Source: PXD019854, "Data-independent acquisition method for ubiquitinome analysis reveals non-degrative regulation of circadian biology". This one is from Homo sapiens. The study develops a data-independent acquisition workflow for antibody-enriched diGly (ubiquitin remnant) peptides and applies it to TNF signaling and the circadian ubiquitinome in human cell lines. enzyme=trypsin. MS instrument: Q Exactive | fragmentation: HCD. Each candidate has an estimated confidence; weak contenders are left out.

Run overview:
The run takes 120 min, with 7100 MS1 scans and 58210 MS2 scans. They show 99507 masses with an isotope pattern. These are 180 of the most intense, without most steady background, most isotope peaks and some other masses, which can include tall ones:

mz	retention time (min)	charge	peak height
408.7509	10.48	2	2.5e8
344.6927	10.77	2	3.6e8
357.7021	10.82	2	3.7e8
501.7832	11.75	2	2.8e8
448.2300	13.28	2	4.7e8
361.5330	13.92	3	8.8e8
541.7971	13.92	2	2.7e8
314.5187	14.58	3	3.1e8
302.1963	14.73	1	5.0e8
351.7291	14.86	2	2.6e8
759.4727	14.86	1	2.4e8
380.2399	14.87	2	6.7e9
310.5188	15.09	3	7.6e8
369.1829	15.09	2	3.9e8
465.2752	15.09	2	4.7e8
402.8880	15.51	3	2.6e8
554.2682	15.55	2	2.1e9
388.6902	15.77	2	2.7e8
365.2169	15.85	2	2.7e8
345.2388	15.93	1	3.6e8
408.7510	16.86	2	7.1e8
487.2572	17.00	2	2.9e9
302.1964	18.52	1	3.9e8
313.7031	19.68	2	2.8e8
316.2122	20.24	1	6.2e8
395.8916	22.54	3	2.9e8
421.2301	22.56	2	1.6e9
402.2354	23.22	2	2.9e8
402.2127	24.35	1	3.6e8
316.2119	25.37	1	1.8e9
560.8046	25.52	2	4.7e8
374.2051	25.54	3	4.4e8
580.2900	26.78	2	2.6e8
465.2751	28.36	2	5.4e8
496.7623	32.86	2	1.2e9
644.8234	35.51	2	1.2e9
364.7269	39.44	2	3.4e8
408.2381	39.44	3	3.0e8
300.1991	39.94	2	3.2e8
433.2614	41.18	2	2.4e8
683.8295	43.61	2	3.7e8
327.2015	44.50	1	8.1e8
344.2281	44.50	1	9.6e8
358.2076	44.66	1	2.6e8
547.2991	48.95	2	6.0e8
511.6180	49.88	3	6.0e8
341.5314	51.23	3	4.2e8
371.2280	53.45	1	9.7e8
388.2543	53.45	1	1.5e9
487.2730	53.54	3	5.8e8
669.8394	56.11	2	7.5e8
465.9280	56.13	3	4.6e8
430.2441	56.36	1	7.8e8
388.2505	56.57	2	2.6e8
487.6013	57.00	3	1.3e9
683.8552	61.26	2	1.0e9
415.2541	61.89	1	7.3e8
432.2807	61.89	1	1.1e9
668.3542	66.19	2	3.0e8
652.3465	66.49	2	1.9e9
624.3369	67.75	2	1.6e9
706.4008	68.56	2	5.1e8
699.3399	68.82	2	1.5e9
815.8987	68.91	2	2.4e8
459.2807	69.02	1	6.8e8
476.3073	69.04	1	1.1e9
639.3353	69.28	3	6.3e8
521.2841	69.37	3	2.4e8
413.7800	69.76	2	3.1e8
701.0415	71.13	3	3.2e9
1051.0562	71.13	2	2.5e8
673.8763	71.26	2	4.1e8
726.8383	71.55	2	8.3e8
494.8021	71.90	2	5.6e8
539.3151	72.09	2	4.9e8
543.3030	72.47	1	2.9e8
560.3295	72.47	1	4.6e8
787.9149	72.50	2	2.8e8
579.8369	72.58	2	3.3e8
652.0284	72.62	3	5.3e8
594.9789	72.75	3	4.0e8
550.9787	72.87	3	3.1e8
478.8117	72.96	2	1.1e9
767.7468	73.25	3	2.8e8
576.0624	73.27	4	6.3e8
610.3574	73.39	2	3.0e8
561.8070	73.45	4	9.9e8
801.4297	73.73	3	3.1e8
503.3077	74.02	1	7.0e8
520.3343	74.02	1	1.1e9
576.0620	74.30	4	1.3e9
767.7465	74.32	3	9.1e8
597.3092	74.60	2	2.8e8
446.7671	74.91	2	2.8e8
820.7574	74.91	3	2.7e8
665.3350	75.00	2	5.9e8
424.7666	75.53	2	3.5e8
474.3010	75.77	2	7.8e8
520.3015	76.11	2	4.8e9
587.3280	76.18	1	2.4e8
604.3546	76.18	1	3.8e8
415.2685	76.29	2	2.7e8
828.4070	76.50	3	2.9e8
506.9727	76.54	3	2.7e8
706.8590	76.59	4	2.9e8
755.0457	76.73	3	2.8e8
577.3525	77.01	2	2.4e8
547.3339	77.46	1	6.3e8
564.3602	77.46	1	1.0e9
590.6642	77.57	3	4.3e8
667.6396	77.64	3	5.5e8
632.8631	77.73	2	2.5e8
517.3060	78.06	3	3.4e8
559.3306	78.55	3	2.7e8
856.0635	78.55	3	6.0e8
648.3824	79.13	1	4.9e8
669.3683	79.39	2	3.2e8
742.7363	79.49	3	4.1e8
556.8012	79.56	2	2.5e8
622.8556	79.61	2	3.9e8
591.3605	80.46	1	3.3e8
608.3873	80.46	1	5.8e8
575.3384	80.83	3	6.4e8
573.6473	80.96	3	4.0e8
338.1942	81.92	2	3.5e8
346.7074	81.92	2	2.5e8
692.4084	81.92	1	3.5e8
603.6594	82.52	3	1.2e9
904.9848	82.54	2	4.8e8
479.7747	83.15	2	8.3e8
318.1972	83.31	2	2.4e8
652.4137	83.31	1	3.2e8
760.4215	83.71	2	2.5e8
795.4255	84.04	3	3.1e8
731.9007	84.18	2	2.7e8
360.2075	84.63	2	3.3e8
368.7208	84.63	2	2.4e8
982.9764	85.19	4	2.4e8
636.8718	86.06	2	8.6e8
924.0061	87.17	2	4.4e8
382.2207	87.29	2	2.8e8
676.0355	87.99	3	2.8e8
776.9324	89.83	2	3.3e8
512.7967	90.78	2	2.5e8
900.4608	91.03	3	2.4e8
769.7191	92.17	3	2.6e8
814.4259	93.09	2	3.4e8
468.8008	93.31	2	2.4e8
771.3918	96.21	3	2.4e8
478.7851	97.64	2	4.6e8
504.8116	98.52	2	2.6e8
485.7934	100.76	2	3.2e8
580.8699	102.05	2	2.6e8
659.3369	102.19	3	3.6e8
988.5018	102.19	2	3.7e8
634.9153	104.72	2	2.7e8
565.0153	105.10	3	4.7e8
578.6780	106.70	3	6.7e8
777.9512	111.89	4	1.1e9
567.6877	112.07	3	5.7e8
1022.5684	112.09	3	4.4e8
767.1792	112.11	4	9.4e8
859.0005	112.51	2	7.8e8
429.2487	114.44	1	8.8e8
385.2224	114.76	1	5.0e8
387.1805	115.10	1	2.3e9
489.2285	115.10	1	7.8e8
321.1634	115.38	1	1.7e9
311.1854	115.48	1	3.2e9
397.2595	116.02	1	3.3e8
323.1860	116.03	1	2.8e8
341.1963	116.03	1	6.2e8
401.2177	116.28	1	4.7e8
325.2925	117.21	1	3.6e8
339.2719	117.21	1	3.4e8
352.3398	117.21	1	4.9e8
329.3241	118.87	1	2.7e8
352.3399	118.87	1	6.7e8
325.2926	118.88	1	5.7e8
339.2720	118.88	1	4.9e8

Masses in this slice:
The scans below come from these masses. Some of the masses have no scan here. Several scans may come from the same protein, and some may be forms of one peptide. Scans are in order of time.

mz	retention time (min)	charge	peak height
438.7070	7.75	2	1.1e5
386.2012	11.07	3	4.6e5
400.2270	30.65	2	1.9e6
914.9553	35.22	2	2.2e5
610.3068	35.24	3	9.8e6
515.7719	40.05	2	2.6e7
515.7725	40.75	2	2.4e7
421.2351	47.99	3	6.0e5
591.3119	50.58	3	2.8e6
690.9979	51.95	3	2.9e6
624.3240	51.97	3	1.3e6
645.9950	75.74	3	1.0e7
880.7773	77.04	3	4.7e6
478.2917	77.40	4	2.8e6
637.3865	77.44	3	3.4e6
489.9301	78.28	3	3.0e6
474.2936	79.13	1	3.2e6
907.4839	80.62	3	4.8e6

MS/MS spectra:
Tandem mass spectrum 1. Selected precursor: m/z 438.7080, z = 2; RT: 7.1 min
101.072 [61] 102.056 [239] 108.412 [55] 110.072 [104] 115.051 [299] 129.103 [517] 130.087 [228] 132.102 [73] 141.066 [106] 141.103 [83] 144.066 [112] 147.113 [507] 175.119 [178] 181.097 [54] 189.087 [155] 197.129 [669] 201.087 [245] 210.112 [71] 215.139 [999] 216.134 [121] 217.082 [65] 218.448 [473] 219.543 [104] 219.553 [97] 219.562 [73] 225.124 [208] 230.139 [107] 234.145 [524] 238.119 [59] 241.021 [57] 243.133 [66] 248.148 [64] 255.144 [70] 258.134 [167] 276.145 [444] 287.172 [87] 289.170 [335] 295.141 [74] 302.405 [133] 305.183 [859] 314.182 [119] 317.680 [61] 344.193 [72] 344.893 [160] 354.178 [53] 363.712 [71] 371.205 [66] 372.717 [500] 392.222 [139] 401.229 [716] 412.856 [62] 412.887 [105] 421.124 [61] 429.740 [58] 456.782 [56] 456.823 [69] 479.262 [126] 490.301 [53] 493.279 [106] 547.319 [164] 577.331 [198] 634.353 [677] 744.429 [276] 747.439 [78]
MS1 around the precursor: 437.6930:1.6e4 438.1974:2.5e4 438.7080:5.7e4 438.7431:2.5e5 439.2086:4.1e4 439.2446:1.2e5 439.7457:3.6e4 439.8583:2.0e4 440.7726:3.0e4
Shortlist: none found

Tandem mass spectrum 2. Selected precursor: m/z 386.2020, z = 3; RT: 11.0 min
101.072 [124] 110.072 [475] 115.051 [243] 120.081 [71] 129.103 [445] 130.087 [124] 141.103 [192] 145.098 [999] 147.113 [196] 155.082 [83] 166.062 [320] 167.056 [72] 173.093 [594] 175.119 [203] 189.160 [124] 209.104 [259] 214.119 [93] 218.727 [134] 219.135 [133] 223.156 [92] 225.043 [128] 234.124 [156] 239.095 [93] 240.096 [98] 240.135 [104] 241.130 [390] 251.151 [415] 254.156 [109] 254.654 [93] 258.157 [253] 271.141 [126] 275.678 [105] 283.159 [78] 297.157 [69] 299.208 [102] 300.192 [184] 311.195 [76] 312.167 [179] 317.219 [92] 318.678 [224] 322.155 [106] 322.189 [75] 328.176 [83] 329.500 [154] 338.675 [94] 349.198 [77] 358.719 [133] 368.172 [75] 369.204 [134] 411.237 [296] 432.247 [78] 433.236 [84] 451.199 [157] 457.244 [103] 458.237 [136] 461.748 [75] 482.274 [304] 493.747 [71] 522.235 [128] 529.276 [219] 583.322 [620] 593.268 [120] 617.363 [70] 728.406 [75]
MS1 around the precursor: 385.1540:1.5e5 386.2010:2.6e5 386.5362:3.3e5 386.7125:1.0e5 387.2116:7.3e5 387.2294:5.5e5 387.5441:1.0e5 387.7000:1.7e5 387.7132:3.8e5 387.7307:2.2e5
Shortlist:
1. IHAK(+114.04)AAEM(+15.99)R [99%]
Protein: Biogenesis of lysosome-related organelles complex 1 subunit 4 (BLOC1S4, Q9NUP1)
Peak labels:
mz,ion
175.119,y1
322.155,y2
451.199,y3
522.235,y4
593.268,y5
251.151,b2
322.189,b3
258.157,y2-CH4SO
458.237,y4-CH4SO
529.276,y5-CH4SO
223.156,a2
110.072,imm. H

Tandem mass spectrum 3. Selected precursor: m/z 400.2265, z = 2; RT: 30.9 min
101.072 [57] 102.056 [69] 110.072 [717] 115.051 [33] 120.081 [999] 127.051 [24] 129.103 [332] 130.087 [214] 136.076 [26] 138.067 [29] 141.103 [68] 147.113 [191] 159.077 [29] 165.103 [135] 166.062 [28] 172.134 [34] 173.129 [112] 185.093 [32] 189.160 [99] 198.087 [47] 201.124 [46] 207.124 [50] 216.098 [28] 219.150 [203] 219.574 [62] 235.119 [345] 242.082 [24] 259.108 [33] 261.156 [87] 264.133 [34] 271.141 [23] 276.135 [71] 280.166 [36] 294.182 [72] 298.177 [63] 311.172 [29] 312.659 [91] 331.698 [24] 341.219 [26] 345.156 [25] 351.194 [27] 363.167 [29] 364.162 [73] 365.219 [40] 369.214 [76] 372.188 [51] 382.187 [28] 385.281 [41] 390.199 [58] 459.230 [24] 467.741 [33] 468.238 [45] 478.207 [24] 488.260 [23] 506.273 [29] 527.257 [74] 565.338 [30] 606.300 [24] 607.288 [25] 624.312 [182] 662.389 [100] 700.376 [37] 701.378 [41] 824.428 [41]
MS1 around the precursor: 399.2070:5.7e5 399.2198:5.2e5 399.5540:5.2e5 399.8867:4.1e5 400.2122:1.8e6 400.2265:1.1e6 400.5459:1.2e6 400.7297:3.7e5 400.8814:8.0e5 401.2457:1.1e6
Shortlist:
1. HPSLAFK [99%]
Protein: F-box only protein 21 (FBXO21, O94952)
Peak labels:
mz,ion
147.113,y1
294.182,y2
365.219,y3
565.338,y5
662.389,y6
331.698,y6²⁺
235.119,b2
506.273,b5
129.103,y1-H2O
130.087,y1-NH3
488.260,b5-H2O
207.124,a2
173.129,int. SL-CO
185.093,int. PS
201.124,int. SL
280.166,int. PSL-H2O
298.177,int. PSL
369.214,int. PSLA
110.072,imm. H
120.081,imm. F

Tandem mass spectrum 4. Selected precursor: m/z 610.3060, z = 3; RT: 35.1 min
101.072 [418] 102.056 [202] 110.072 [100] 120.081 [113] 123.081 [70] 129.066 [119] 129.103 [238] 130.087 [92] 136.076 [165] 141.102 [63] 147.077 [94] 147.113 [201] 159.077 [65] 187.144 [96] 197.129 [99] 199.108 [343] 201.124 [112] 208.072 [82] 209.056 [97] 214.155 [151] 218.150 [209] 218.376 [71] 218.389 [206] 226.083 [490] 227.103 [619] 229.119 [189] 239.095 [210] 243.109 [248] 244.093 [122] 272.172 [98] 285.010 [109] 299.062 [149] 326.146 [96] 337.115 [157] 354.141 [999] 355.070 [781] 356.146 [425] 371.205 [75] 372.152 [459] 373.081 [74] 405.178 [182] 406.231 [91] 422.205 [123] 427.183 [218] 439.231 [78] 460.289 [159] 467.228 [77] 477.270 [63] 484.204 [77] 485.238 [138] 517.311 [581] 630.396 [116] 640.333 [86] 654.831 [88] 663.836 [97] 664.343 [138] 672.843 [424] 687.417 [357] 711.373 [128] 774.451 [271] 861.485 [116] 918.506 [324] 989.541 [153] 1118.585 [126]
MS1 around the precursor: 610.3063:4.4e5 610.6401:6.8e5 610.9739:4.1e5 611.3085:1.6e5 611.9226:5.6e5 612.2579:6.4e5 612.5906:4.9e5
Shortlist:
1. ENQIPEEAGSSGLGK(+114.04)AK [99%]
Protein: PCNA-associated factor (PCLAF, Q15004)
Peak labels:
mz,ion
147.113,y1
218.150,y2
460.289,y3
517.311,y4
630.396,y5
687.417,y6
774.451,y7
861.485,y8
918.506,y9
989.541,y10
1118.585,y11
672.843,y13²⁺
244.093,b2
372.152,b3
485.238,b4
129.103,y1-H2O
130.087,y1-NH3
201.124,y2-NH3
663.836,y13-H2O²⁺
226.083,b2-H2O
354.141,b3-H2O
467.228,b4-H2O
102.056,a1
129.066,int. AG
199.108,int. PE-CO
227.103,int. PE
243.109,int. NQ
356.146,int. PEE
371.205,int. GK(+114.04)A
427.183,int. PEEA
484.204,int. PEEAG
101.072,imm. Q
664.343,y13-H2O²⁺ isotope

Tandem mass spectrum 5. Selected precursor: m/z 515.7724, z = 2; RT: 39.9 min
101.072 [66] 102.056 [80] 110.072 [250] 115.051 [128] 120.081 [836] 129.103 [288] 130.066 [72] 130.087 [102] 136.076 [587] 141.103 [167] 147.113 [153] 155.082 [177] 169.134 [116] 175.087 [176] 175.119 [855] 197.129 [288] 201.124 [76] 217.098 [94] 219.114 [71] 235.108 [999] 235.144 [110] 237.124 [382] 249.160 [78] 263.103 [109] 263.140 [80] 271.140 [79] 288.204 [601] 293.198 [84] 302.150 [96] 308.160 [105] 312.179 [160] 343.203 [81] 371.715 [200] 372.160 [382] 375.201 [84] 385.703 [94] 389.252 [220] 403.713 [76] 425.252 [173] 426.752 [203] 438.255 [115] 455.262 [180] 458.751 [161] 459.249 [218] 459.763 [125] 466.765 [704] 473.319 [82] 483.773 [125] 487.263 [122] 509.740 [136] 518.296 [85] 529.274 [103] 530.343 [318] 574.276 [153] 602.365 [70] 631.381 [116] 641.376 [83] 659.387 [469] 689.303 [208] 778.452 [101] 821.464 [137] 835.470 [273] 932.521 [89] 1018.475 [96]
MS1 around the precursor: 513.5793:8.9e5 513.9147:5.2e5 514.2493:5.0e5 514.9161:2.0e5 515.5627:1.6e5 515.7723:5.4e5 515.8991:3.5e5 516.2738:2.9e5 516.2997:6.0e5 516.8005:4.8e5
Shortlist:
1. (-17.03)-QLM(+15.99)EK(+114.04)LR [99%]
Protein: Protein BEX1 (BEX1, Q9HBH7) (or a close relative)
Peak labels:
mz,ion
175.119,y1
288.204,y2
530.343,y3
659.387,y4
403.713,y5²⁺
372.160,b3
641.376,y4-H2O
371.715,y5-CH4SO²⁺
308.160,b3-CH4SO
197.129,a2
483.773,prec-CH4SO²⁺
101.072,imm. Q
102.056,imm. E

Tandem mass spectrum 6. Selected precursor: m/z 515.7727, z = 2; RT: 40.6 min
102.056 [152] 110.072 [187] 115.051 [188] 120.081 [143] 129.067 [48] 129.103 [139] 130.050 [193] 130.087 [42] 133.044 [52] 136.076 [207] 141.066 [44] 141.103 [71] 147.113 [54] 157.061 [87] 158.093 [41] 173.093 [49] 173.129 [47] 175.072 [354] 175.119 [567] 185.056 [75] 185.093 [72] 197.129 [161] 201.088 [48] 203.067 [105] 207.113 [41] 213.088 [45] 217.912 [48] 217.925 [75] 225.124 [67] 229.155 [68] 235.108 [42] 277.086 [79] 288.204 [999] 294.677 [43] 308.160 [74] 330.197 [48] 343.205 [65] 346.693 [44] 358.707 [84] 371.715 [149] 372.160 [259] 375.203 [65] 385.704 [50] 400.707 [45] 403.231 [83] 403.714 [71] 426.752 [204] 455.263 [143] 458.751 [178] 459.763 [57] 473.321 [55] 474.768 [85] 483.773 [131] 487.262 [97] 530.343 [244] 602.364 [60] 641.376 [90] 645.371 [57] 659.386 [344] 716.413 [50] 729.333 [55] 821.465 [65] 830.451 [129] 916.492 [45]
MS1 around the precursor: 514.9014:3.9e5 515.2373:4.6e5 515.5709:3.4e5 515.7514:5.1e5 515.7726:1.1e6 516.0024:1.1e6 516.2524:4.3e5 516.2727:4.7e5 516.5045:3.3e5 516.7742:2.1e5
The same precursor as scan 5. The peaks in common include scan 5's b3, y1, y2, y3, y4 and y5²⁺.
Shortlist:
1. (-17.03)-QLM(+15.99)EK(+114.04)LR [99%]
Protein: Protein BEX1 (BEX1, Q9HBH7) (or a close relative)
Peak labels:
mz,ion
175.119,y1
288.204,y2
530.343,y3
659.386,y4
330.197,y4²⁺
403.714,y5²⁺
225.124,b2
372.160,b3
158.093,y1-NH3
641.376,y4-H2O
371.715,y5-CH4SO²⁺
207.113,b2-H2O
308.160,b3-CH4SO
197.129,a2
483.773,prec-CH4SO²⁺
102.056,imm. E

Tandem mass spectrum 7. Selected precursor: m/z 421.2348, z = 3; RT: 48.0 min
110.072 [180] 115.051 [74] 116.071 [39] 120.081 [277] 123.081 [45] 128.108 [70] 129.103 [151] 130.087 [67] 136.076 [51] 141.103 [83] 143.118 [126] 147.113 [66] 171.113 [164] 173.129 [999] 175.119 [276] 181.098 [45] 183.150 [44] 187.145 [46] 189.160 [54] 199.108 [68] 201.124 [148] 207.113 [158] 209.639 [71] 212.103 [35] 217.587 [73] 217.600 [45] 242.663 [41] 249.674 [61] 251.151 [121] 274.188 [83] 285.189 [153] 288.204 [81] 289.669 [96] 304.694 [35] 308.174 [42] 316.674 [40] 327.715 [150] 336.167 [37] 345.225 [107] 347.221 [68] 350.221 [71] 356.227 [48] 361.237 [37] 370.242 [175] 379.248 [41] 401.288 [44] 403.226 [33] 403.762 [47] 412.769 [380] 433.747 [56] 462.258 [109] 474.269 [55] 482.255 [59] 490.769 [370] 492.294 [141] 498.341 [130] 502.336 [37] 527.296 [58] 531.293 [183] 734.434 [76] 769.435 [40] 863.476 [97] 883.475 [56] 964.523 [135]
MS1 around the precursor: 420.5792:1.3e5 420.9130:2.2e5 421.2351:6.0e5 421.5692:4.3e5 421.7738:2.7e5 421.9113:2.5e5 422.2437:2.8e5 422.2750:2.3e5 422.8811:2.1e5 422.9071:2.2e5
Shortlist:
1. SIPTEK(+114.04)FAVR [99%]
Protein: Tetratricopeptide repeat protein 39B (TTC39B, Q5VTQ0)
Peak labels:
mz,ion
175.119,y1
274.188,y2
345.225,y3
492.294,y4
734.434,y5
863.476,y6
964.523,y7
531.293,y8²⁺
201.124,b2
173.129,a2
120.081,imm. F

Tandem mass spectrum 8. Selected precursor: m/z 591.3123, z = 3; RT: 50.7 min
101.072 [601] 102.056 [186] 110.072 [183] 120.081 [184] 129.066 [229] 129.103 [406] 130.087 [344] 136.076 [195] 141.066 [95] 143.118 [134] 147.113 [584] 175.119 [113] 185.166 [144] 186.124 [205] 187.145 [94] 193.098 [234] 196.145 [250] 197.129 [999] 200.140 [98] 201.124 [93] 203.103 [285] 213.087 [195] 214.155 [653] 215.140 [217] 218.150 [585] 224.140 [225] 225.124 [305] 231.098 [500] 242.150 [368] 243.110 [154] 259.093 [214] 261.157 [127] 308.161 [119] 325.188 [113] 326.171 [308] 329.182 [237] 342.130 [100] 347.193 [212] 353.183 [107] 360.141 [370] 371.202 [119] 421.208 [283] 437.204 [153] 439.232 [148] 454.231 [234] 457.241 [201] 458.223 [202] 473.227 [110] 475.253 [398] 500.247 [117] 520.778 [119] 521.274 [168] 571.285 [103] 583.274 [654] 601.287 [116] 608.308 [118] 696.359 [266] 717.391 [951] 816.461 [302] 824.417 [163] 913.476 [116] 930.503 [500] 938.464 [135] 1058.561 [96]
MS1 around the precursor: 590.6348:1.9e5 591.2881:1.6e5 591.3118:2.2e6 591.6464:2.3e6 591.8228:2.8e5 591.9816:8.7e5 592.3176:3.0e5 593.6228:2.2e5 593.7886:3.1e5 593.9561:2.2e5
Shortlist:
1. QLTEELQNVK(+114.04)QEAK [99%]
Protein: Syntaxin-binding protein 4 (STXBP4, Q6ZWJ1)
Peak labels:
mz,ion
147.113,y1
218.150,y2
347.193,y3
475.253,y4
717.391,y5
816.461,y6
930.503,y7
1058.561,y8
242.150,b2
601.287,b5
129.103,y1-H2O
130.087,y1-NH3
200.140,y2-H2O
201.124,y2-NH3
329.182,y3-H2O
457.241,y4-H2O
458.223,y4-NH3
913.476,y7-NH3
520.778,y8-H2O²⁺
521.274,y8-NH3²⁺
224.140,b2-H2O
225.124,b2-NH3
325.188,b3-H2O
326.171,b3-NH3
454.231,b4-H2O
583.274,b5-H2O
696.359,b6-H2O
824.417,b7-H2O
938.464,b8-H2O
101.072,a1
214.155,a2
187.145,int. LT-CO
197.129,int. LT-H2O
203.103,int. TE-CO
213.087,int. TE-H2O
215.140,int. LT
231.098,int. TE
243.110,int. QN
259.093,int. EE
342.130,int. TEE-H2O
360.141,int. TEE
371.202,int. K(+114.04)Q
473.227,int. LTEE
500.247,int. K(+114.04)QE
571.285,int. K(+114.04)QEA
102.056,imm. E

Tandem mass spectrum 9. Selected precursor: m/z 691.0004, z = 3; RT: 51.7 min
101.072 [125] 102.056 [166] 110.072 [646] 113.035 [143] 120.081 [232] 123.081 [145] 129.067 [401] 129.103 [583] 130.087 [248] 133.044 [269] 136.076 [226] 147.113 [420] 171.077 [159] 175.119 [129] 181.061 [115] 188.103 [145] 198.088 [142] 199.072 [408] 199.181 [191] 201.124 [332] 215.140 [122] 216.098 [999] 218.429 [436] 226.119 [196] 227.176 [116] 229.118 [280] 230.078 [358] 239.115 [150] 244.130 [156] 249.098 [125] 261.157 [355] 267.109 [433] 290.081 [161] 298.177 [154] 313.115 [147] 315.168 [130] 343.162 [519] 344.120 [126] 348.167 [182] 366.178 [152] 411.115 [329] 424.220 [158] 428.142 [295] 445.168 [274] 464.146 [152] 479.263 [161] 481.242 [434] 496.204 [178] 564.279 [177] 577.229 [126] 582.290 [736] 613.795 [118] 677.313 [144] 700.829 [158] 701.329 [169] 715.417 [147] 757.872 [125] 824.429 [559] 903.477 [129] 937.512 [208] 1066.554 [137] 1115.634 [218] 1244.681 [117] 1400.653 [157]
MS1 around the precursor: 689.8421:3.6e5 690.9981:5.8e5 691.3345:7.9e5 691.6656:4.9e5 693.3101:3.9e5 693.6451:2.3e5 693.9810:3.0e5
Shortlist:
1. TNNDILSSC(+57.02)EIK(+114.04)TGYNK [99%]
Protein: Syntaxin-binding protein 4 (STXBP4, Q6ZWJ1)
Peak labels:
mz,ion
147.113,y1
261.157,y2
424.220,y3
481.242,y4
582.290,y5
824.429,y6
937.512,y7
1066.554,y8
613.795,y9²⁺
1400.653,y11
700.829,y11²⁺
216.098,b2
445.168,b4
129.103,y1-H2O
130.087,y1-NH3
244.130,y2-NH3
564.279,y5-H2O
198.088,b2-H2O
199.072,b2-NH3
313.115,b3-NH3
428.142,b4-NH3
188.103,a2
199.181,int. IL-CO
201.124,int. LS
227.176,int. IL
229.118,int. DI
230.078,int. ND
290.081,int. C(+57.02)E
343.162,int. NDI
344.120,int. NND
464.146,int. SSC(+57.02)E
102.056,imm. E
133.044,imm. C(cam)
136.076,imm. Y
701.329,y11²⁺ isotope
Likely co-fragmented peptide: HEVLLISAEQDK (2+), giving b2 267.109, b3 366.178, b4 479.263, y6 677.313, y8 903.477, y10 1115.634, y11 1244.681

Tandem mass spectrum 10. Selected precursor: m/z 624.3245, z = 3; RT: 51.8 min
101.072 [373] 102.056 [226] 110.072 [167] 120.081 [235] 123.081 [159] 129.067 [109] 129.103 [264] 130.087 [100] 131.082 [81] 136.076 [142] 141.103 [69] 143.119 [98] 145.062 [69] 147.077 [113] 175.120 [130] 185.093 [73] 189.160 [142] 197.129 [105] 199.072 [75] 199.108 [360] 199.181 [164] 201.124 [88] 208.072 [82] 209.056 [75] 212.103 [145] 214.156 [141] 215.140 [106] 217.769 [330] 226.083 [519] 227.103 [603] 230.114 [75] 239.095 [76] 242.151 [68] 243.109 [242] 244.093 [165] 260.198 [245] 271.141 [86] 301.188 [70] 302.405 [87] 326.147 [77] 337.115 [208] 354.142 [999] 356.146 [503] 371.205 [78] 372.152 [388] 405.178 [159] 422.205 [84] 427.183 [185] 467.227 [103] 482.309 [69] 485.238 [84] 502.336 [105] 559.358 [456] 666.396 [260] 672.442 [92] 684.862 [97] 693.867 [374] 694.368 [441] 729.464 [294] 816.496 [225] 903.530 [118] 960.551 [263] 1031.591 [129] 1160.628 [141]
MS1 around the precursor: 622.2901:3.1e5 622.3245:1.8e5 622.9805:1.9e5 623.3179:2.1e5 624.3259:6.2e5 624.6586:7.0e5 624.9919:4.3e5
Against scan 4, this peptide measures about 42.06 Da heavier. The peaks in common include scan 4's b2, b3 and b4. Shifted by that mass: scan 4's y3 to 502.336 (y4 here), y4 to 559.358 (y5 here), y5 to 672.442 (y6 here), y6 to 729.464 (y7 here), y7 to 816.496 (y8 here).
Shortlist:
1. ENQIPEEAGSSGLGKAKR [99%]
Protein: PCNA-associated factor (PCLAF, Q15004)
Peak labels:
mz,ion
175.120,y1
502.336,y4
559.358,y5
672.442,y6
729.464,y7
816.496,y8
903.530,y9
960.551,y10
1031.591,y11
1160.628,y12
693.867,y14²⁺
244.093,b2
372.152,b3
485.238,b4
684.862,y14-H2O²⁺
226.083,b2-H2O
354.142,b3-H2O
467.227,b4-H2O
102.056,a1
101.072,imm. Q
694.368,y14²⁺ isotope

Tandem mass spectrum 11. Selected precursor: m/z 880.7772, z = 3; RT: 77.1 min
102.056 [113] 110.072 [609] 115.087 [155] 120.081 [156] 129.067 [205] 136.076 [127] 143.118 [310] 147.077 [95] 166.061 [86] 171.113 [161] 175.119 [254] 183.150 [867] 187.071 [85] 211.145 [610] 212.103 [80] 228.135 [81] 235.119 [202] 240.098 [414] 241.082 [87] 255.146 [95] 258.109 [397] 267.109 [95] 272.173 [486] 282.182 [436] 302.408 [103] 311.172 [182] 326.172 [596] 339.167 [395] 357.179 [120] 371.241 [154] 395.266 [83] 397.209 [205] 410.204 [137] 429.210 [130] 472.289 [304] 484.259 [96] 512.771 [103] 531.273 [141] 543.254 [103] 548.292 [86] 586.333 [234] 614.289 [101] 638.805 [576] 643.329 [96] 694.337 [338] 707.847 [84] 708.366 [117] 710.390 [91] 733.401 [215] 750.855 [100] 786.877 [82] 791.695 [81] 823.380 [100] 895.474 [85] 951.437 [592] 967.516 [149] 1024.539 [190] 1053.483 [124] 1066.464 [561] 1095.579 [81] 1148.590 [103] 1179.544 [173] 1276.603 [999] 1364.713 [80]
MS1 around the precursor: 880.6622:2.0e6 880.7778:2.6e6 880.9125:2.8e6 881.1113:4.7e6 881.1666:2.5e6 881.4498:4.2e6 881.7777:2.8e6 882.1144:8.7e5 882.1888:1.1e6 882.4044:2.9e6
Shortlist:
1. EQVANK(+114.04)GEPLALPLDAGEYC(+57.02)VPR [99%]
Protein: Protein BEX1 (BEX1, Q9HBH7)
Peak labels:
mz,ion
175.119,y1
272.173,y2
371.241,y3
531.273,y4
694.337,y5
823.380,y6
951.437,y8
1066.464,y9
1179.544,y10
1276.603,y11
638.805,y11²⁺
258.109,b2
357.179,b3
1364.713,b12
255.146,y2-NH3
240.098,b2-H2O
241.082,b2-NH3
339.167,b3-H2O
410.204,b4-H2O
102.056,a1
129.067,int. AG
183.150,int. PL-CO
187.071,int. GE
211.145,int. PL
228.135,int. QV
282.182,int. PLA
326.172,int. PLD
395.266,int. PLAL
397.209,int. GEPL
429.210,int. K(+114.04)GE
543.254,int. NK(+114.04)GE
136.076,imm. Y
Likely co-fragmented peptide: GLTEGLHGFHVHEFGDNTAGC(+57.02)TSAGPHFNPLSR (4+), giving b2 171.113, y4 472.289, y5 586.333, b7 708.366, y6 733.401, y8 967.516, y9 1024.539, y10 1095.579, b11 1148.590

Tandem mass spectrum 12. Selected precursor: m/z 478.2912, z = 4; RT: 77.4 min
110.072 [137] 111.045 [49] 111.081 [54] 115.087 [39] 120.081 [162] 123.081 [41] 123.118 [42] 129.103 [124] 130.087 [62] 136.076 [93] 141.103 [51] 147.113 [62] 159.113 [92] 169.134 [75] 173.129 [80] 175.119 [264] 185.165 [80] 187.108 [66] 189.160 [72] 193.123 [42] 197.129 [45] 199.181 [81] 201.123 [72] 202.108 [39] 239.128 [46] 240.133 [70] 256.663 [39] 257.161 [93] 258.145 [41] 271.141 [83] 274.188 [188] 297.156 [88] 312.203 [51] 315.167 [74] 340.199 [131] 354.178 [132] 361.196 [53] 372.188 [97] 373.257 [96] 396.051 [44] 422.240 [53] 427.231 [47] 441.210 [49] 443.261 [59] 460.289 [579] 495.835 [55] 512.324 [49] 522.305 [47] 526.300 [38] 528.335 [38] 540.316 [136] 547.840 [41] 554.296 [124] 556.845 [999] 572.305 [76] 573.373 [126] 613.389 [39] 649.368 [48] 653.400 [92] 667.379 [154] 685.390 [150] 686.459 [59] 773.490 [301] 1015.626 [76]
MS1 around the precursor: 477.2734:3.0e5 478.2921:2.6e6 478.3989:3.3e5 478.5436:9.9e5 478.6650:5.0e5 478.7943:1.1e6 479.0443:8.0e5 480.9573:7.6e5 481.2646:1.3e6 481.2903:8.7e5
Shortlist:
1. EK(+114.04)SIILPK(+114.04)SLISVVR [90%]
Protein: Interferon gamma receptor 1 (IFNGR1, P15260)
Peak labels:
mz,ion
175.119,y1
274.188,y2
373.257,y3
460.289,y4
573.373,y5
686.459,y6
773.490,y7
1015.626,y8
556.845,y9²⁺
613.389,y10²⁺
372.188,b2
572.305,b4
685.390,b5
257.161,y2-NH3
443.261,y4-NH3
547.840,y9-H2O²⁺
354.178,b2-H2O
441.210,b3-H2O
554.296,b4-H2O
667.379,b5-H2O
159.113,int. SV-CO
173.129,int. SI-CO
187.108,int. SV
201.123,int. SI
312.203,int. PK(+114.04)-CO
340.199,int. PK(+114.04)
427.231,int. PK(+114.04)S
540.316,int. LPK(+114.04)S
653.400,int. PK(+114.04)SLI

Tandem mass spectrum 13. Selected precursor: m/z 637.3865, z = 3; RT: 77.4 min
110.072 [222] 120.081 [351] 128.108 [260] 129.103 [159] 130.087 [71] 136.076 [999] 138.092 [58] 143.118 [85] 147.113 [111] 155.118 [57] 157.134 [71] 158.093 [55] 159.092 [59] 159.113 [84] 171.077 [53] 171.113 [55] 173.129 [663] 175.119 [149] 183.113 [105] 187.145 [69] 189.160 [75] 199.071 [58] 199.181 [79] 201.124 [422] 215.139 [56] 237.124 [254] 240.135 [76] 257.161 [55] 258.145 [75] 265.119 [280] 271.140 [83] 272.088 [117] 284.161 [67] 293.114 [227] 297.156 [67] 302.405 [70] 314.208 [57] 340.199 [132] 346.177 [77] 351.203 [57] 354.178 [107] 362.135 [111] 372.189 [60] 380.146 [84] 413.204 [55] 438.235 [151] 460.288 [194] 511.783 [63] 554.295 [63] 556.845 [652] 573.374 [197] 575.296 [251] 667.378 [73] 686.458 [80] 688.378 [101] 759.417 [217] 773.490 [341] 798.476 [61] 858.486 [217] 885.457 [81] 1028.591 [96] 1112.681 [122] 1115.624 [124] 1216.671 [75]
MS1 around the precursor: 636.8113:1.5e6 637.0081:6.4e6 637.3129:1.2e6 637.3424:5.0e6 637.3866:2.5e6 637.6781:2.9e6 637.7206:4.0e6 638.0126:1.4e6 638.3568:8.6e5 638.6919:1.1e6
The same neutral mass as scan 12, at another charge and at about the same time. Shared peaks include that scan's b2, y1, y4, y5, y6, y7 and y9²⁺.
Shortlist:
1. EK(+114.04)SIILPK(+114.04)SLISVVR [90%]
Protein: Interferon gamma receptor 1 (IFNGR1, P15260)
Peak labels:
mz,ion
175.119,y1
460.288,y4
573.374,y5
686.458,y6
773.490,y7
1112.681,y9
556.845,y9²⁺
372.189,b2
798.476,b6
158.093,y1-NH3
257.161,y2-NH3
354.178,b2-H2O
554.295,b4-H2O
667.378,b5-H2O
314.208,int. SII

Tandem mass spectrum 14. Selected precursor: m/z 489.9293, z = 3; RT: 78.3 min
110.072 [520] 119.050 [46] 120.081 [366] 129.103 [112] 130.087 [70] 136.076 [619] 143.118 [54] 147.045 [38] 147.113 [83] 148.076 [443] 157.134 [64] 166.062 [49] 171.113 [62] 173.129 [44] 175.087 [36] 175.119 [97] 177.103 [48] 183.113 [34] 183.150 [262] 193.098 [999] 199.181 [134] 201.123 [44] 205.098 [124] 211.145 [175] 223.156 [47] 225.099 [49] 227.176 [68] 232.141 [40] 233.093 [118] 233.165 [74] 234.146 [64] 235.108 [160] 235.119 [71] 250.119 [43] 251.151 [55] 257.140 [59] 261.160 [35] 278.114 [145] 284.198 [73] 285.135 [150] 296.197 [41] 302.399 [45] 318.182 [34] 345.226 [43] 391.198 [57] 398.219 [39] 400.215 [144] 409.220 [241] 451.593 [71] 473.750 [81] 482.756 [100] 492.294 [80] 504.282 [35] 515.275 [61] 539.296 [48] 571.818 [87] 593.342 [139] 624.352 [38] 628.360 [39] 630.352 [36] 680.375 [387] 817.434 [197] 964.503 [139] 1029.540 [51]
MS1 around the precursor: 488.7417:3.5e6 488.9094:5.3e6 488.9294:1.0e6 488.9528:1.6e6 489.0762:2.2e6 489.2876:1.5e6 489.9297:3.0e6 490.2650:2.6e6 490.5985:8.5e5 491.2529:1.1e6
Shortlist:
1. (+57.02)-YGLIFHSTFIGR [80%]
Protein: Nucleolar protein 56 (NOP56, O00567), if the peptide is right
Peak labels:
mz,ion
175.119,y1
232.141,y2
345.226,y3
492.294,y4
593.342,y5
680.375,y6
817.434,y7
409.220,y7²⁺
964.503,y8
482.756,y8²⁺
539.296,y9²⁺
624.352,y11²⁺
278.114,b2
391.198,b3
504.282,b4
400.215,y7-H2O²⁺
473.750,y8-H2O²⁺
193.098,a1
250.119,a2
143.118,int. GL-CO
171.113,int. GL
199.181,int. LI-CO
225.099,int. HS
227.176,int. LI
233.165,int. IF-CO
257.140,int. FH-CO
261.160,int. IF
284.198,int. GLI
285.135,int. FH
318.182,int. FIG
398.219,int. IFH
110.072,imm. H
120.081,imm. F
136.076,imm. Y

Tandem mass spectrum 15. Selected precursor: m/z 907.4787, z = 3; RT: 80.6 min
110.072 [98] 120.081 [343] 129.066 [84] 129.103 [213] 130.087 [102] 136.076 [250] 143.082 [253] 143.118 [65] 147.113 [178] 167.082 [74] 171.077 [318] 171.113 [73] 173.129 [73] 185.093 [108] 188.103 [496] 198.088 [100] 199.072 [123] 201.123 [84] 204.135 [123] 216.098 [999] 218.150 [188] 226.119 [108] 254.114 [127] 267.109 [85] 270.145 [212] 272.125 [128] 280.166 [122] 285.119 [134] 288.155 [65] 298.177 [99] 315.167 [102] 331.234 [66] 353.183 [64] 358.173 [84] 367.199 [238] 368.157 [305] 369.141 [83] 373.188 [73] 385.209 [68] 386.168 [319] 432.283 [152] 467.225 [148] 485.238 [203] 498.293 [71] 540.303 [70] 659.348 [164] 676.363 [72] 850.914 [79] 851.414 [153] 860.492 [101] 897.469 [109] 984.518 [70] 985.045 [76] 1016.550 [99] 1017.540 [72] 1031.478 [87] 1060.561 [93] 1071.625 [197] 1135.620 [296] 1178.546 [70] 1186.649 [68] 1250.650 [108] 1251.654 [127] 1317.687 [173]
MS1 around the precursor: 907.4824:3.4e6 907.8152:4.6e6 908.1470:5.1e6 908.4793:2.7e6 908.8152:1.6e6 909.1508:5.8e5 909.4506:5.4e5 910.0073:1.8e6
Shortlist:
1. NTSTVVSPSLLEK(+114.04)DPAFQM(+15.99)ITIAK [90%]
Protein: Syntaxin-binding protein 4 (STXBP4, Q6ZWJ1)
Peak labels:
mz,ion
147.113,y1
218.150,y2
331.234,y3
432.283,y4
1135.620,y10
1250.650,y11
1016.550,y17²⁺
216.098,b2
129.103,y1-H2O
130.087,y1-NH3
201.123,y2-NH3
1071.625,y10-CH4SO
1186.649,y11-CH4SO
198.088,b2-H2O
199.072,b2-NH3
285.119,b3-H2O
386.168,b4-H2O
485.238,b5-H2O
188.103,a2
167.082,int. SP-H2O
185.093,int. SP
254.114,int. SPS-H2O
270.145,int. STV-H2O
272.125,int. SPS
280.166,int. PSL-H2O
288.155,int. STV
298.177,int. PSL
358.173,int. K(+114.04)D
385.209,int. SPSL
540.303,int. PSLLE
120.081,imm. F
1251.654,y11 isotope

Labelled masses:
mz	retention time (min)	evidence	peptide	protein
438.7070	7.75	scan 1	unknown	-
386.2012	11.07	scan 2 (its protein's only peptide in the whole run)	IHAK(+114.04)AAEM(+15.99)R	BLOC1S4 (rests on one peptide)
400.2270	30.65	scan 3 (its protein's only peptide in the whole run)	HPSLAFK	FBXO21 (rests on one peptide)
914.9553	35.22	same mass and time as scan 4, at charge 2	ENQIPEEAGSSGLGK(+114.04)AK	PCLAF
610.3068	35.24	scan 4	ENQIPEEAGSSGLGK(+114.04)AK	PCLAF
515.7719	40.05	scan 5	(-17.03)-QLM(+15.99)EK(+114.04)LR	BEX1 (or a close relative)
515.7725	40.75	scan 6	(-17.03)-QLM(+15.99)EK(+114.04)LR	BEX1 (or a close relative)
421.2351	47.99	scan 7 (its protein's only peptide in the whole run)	SIPTEK(+114.04)FAVR	TTC39B (rests on one peptide)
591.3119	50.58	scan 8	QLTEELQNVK(+114.04)QEAK	STXBP4
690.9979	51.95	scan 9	TNNDILSSC(+57.02)EIK(+114.04)TGYNK	STXBP4
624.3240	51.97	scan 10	ENQIPEEAGSSGLGKAKR	PCLAF
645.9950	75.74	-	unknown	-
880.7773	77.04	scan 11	EQVANK(+114.04)GEPLALPLDAGEYC(+57.02)VPR	BEX1
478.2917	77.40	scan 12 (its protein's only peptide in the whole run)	EK(+114.04)SIILPK(+114.04)SLISVVR	IFNGR1 (rests on one peptide)
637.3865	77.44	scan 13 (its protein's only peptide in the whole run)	EK(+114.04)SIILPK(+114.04)SLISVVR	IFNGR1 (rests on one peptide)
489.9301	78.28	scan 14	(+57.02)-YGLIFHSTFIGR (uncertain)	NOP56, if the peptide is right
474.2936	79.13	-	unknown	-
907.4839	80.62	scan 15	NTSTVVSPSLLEK(+114.04)DPAFQM(+15.99)ITIAK	STXBP4

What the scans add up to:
- Scans 4 and 10: 2 peptides of PCNA-associated factor (PCLAF, Q15004). These scans cover residues 79-96 of its 111 residues.
- Scans 5, 6 and 11: 2 peptides of Protein BEX1 (BEX1, Q9HBH7). These scans cover residues 25-47 and 91-97 of its 125 residues. 1 of the peptides could also come from a close relative.
- Scans 8, 9 and 15: 3 peptides of Syntaxin-binding protein 4 (STXBP4, Q6ZWJ1). These scans cover residues 4-27, 157-173 and 327-340 of its 553 residues.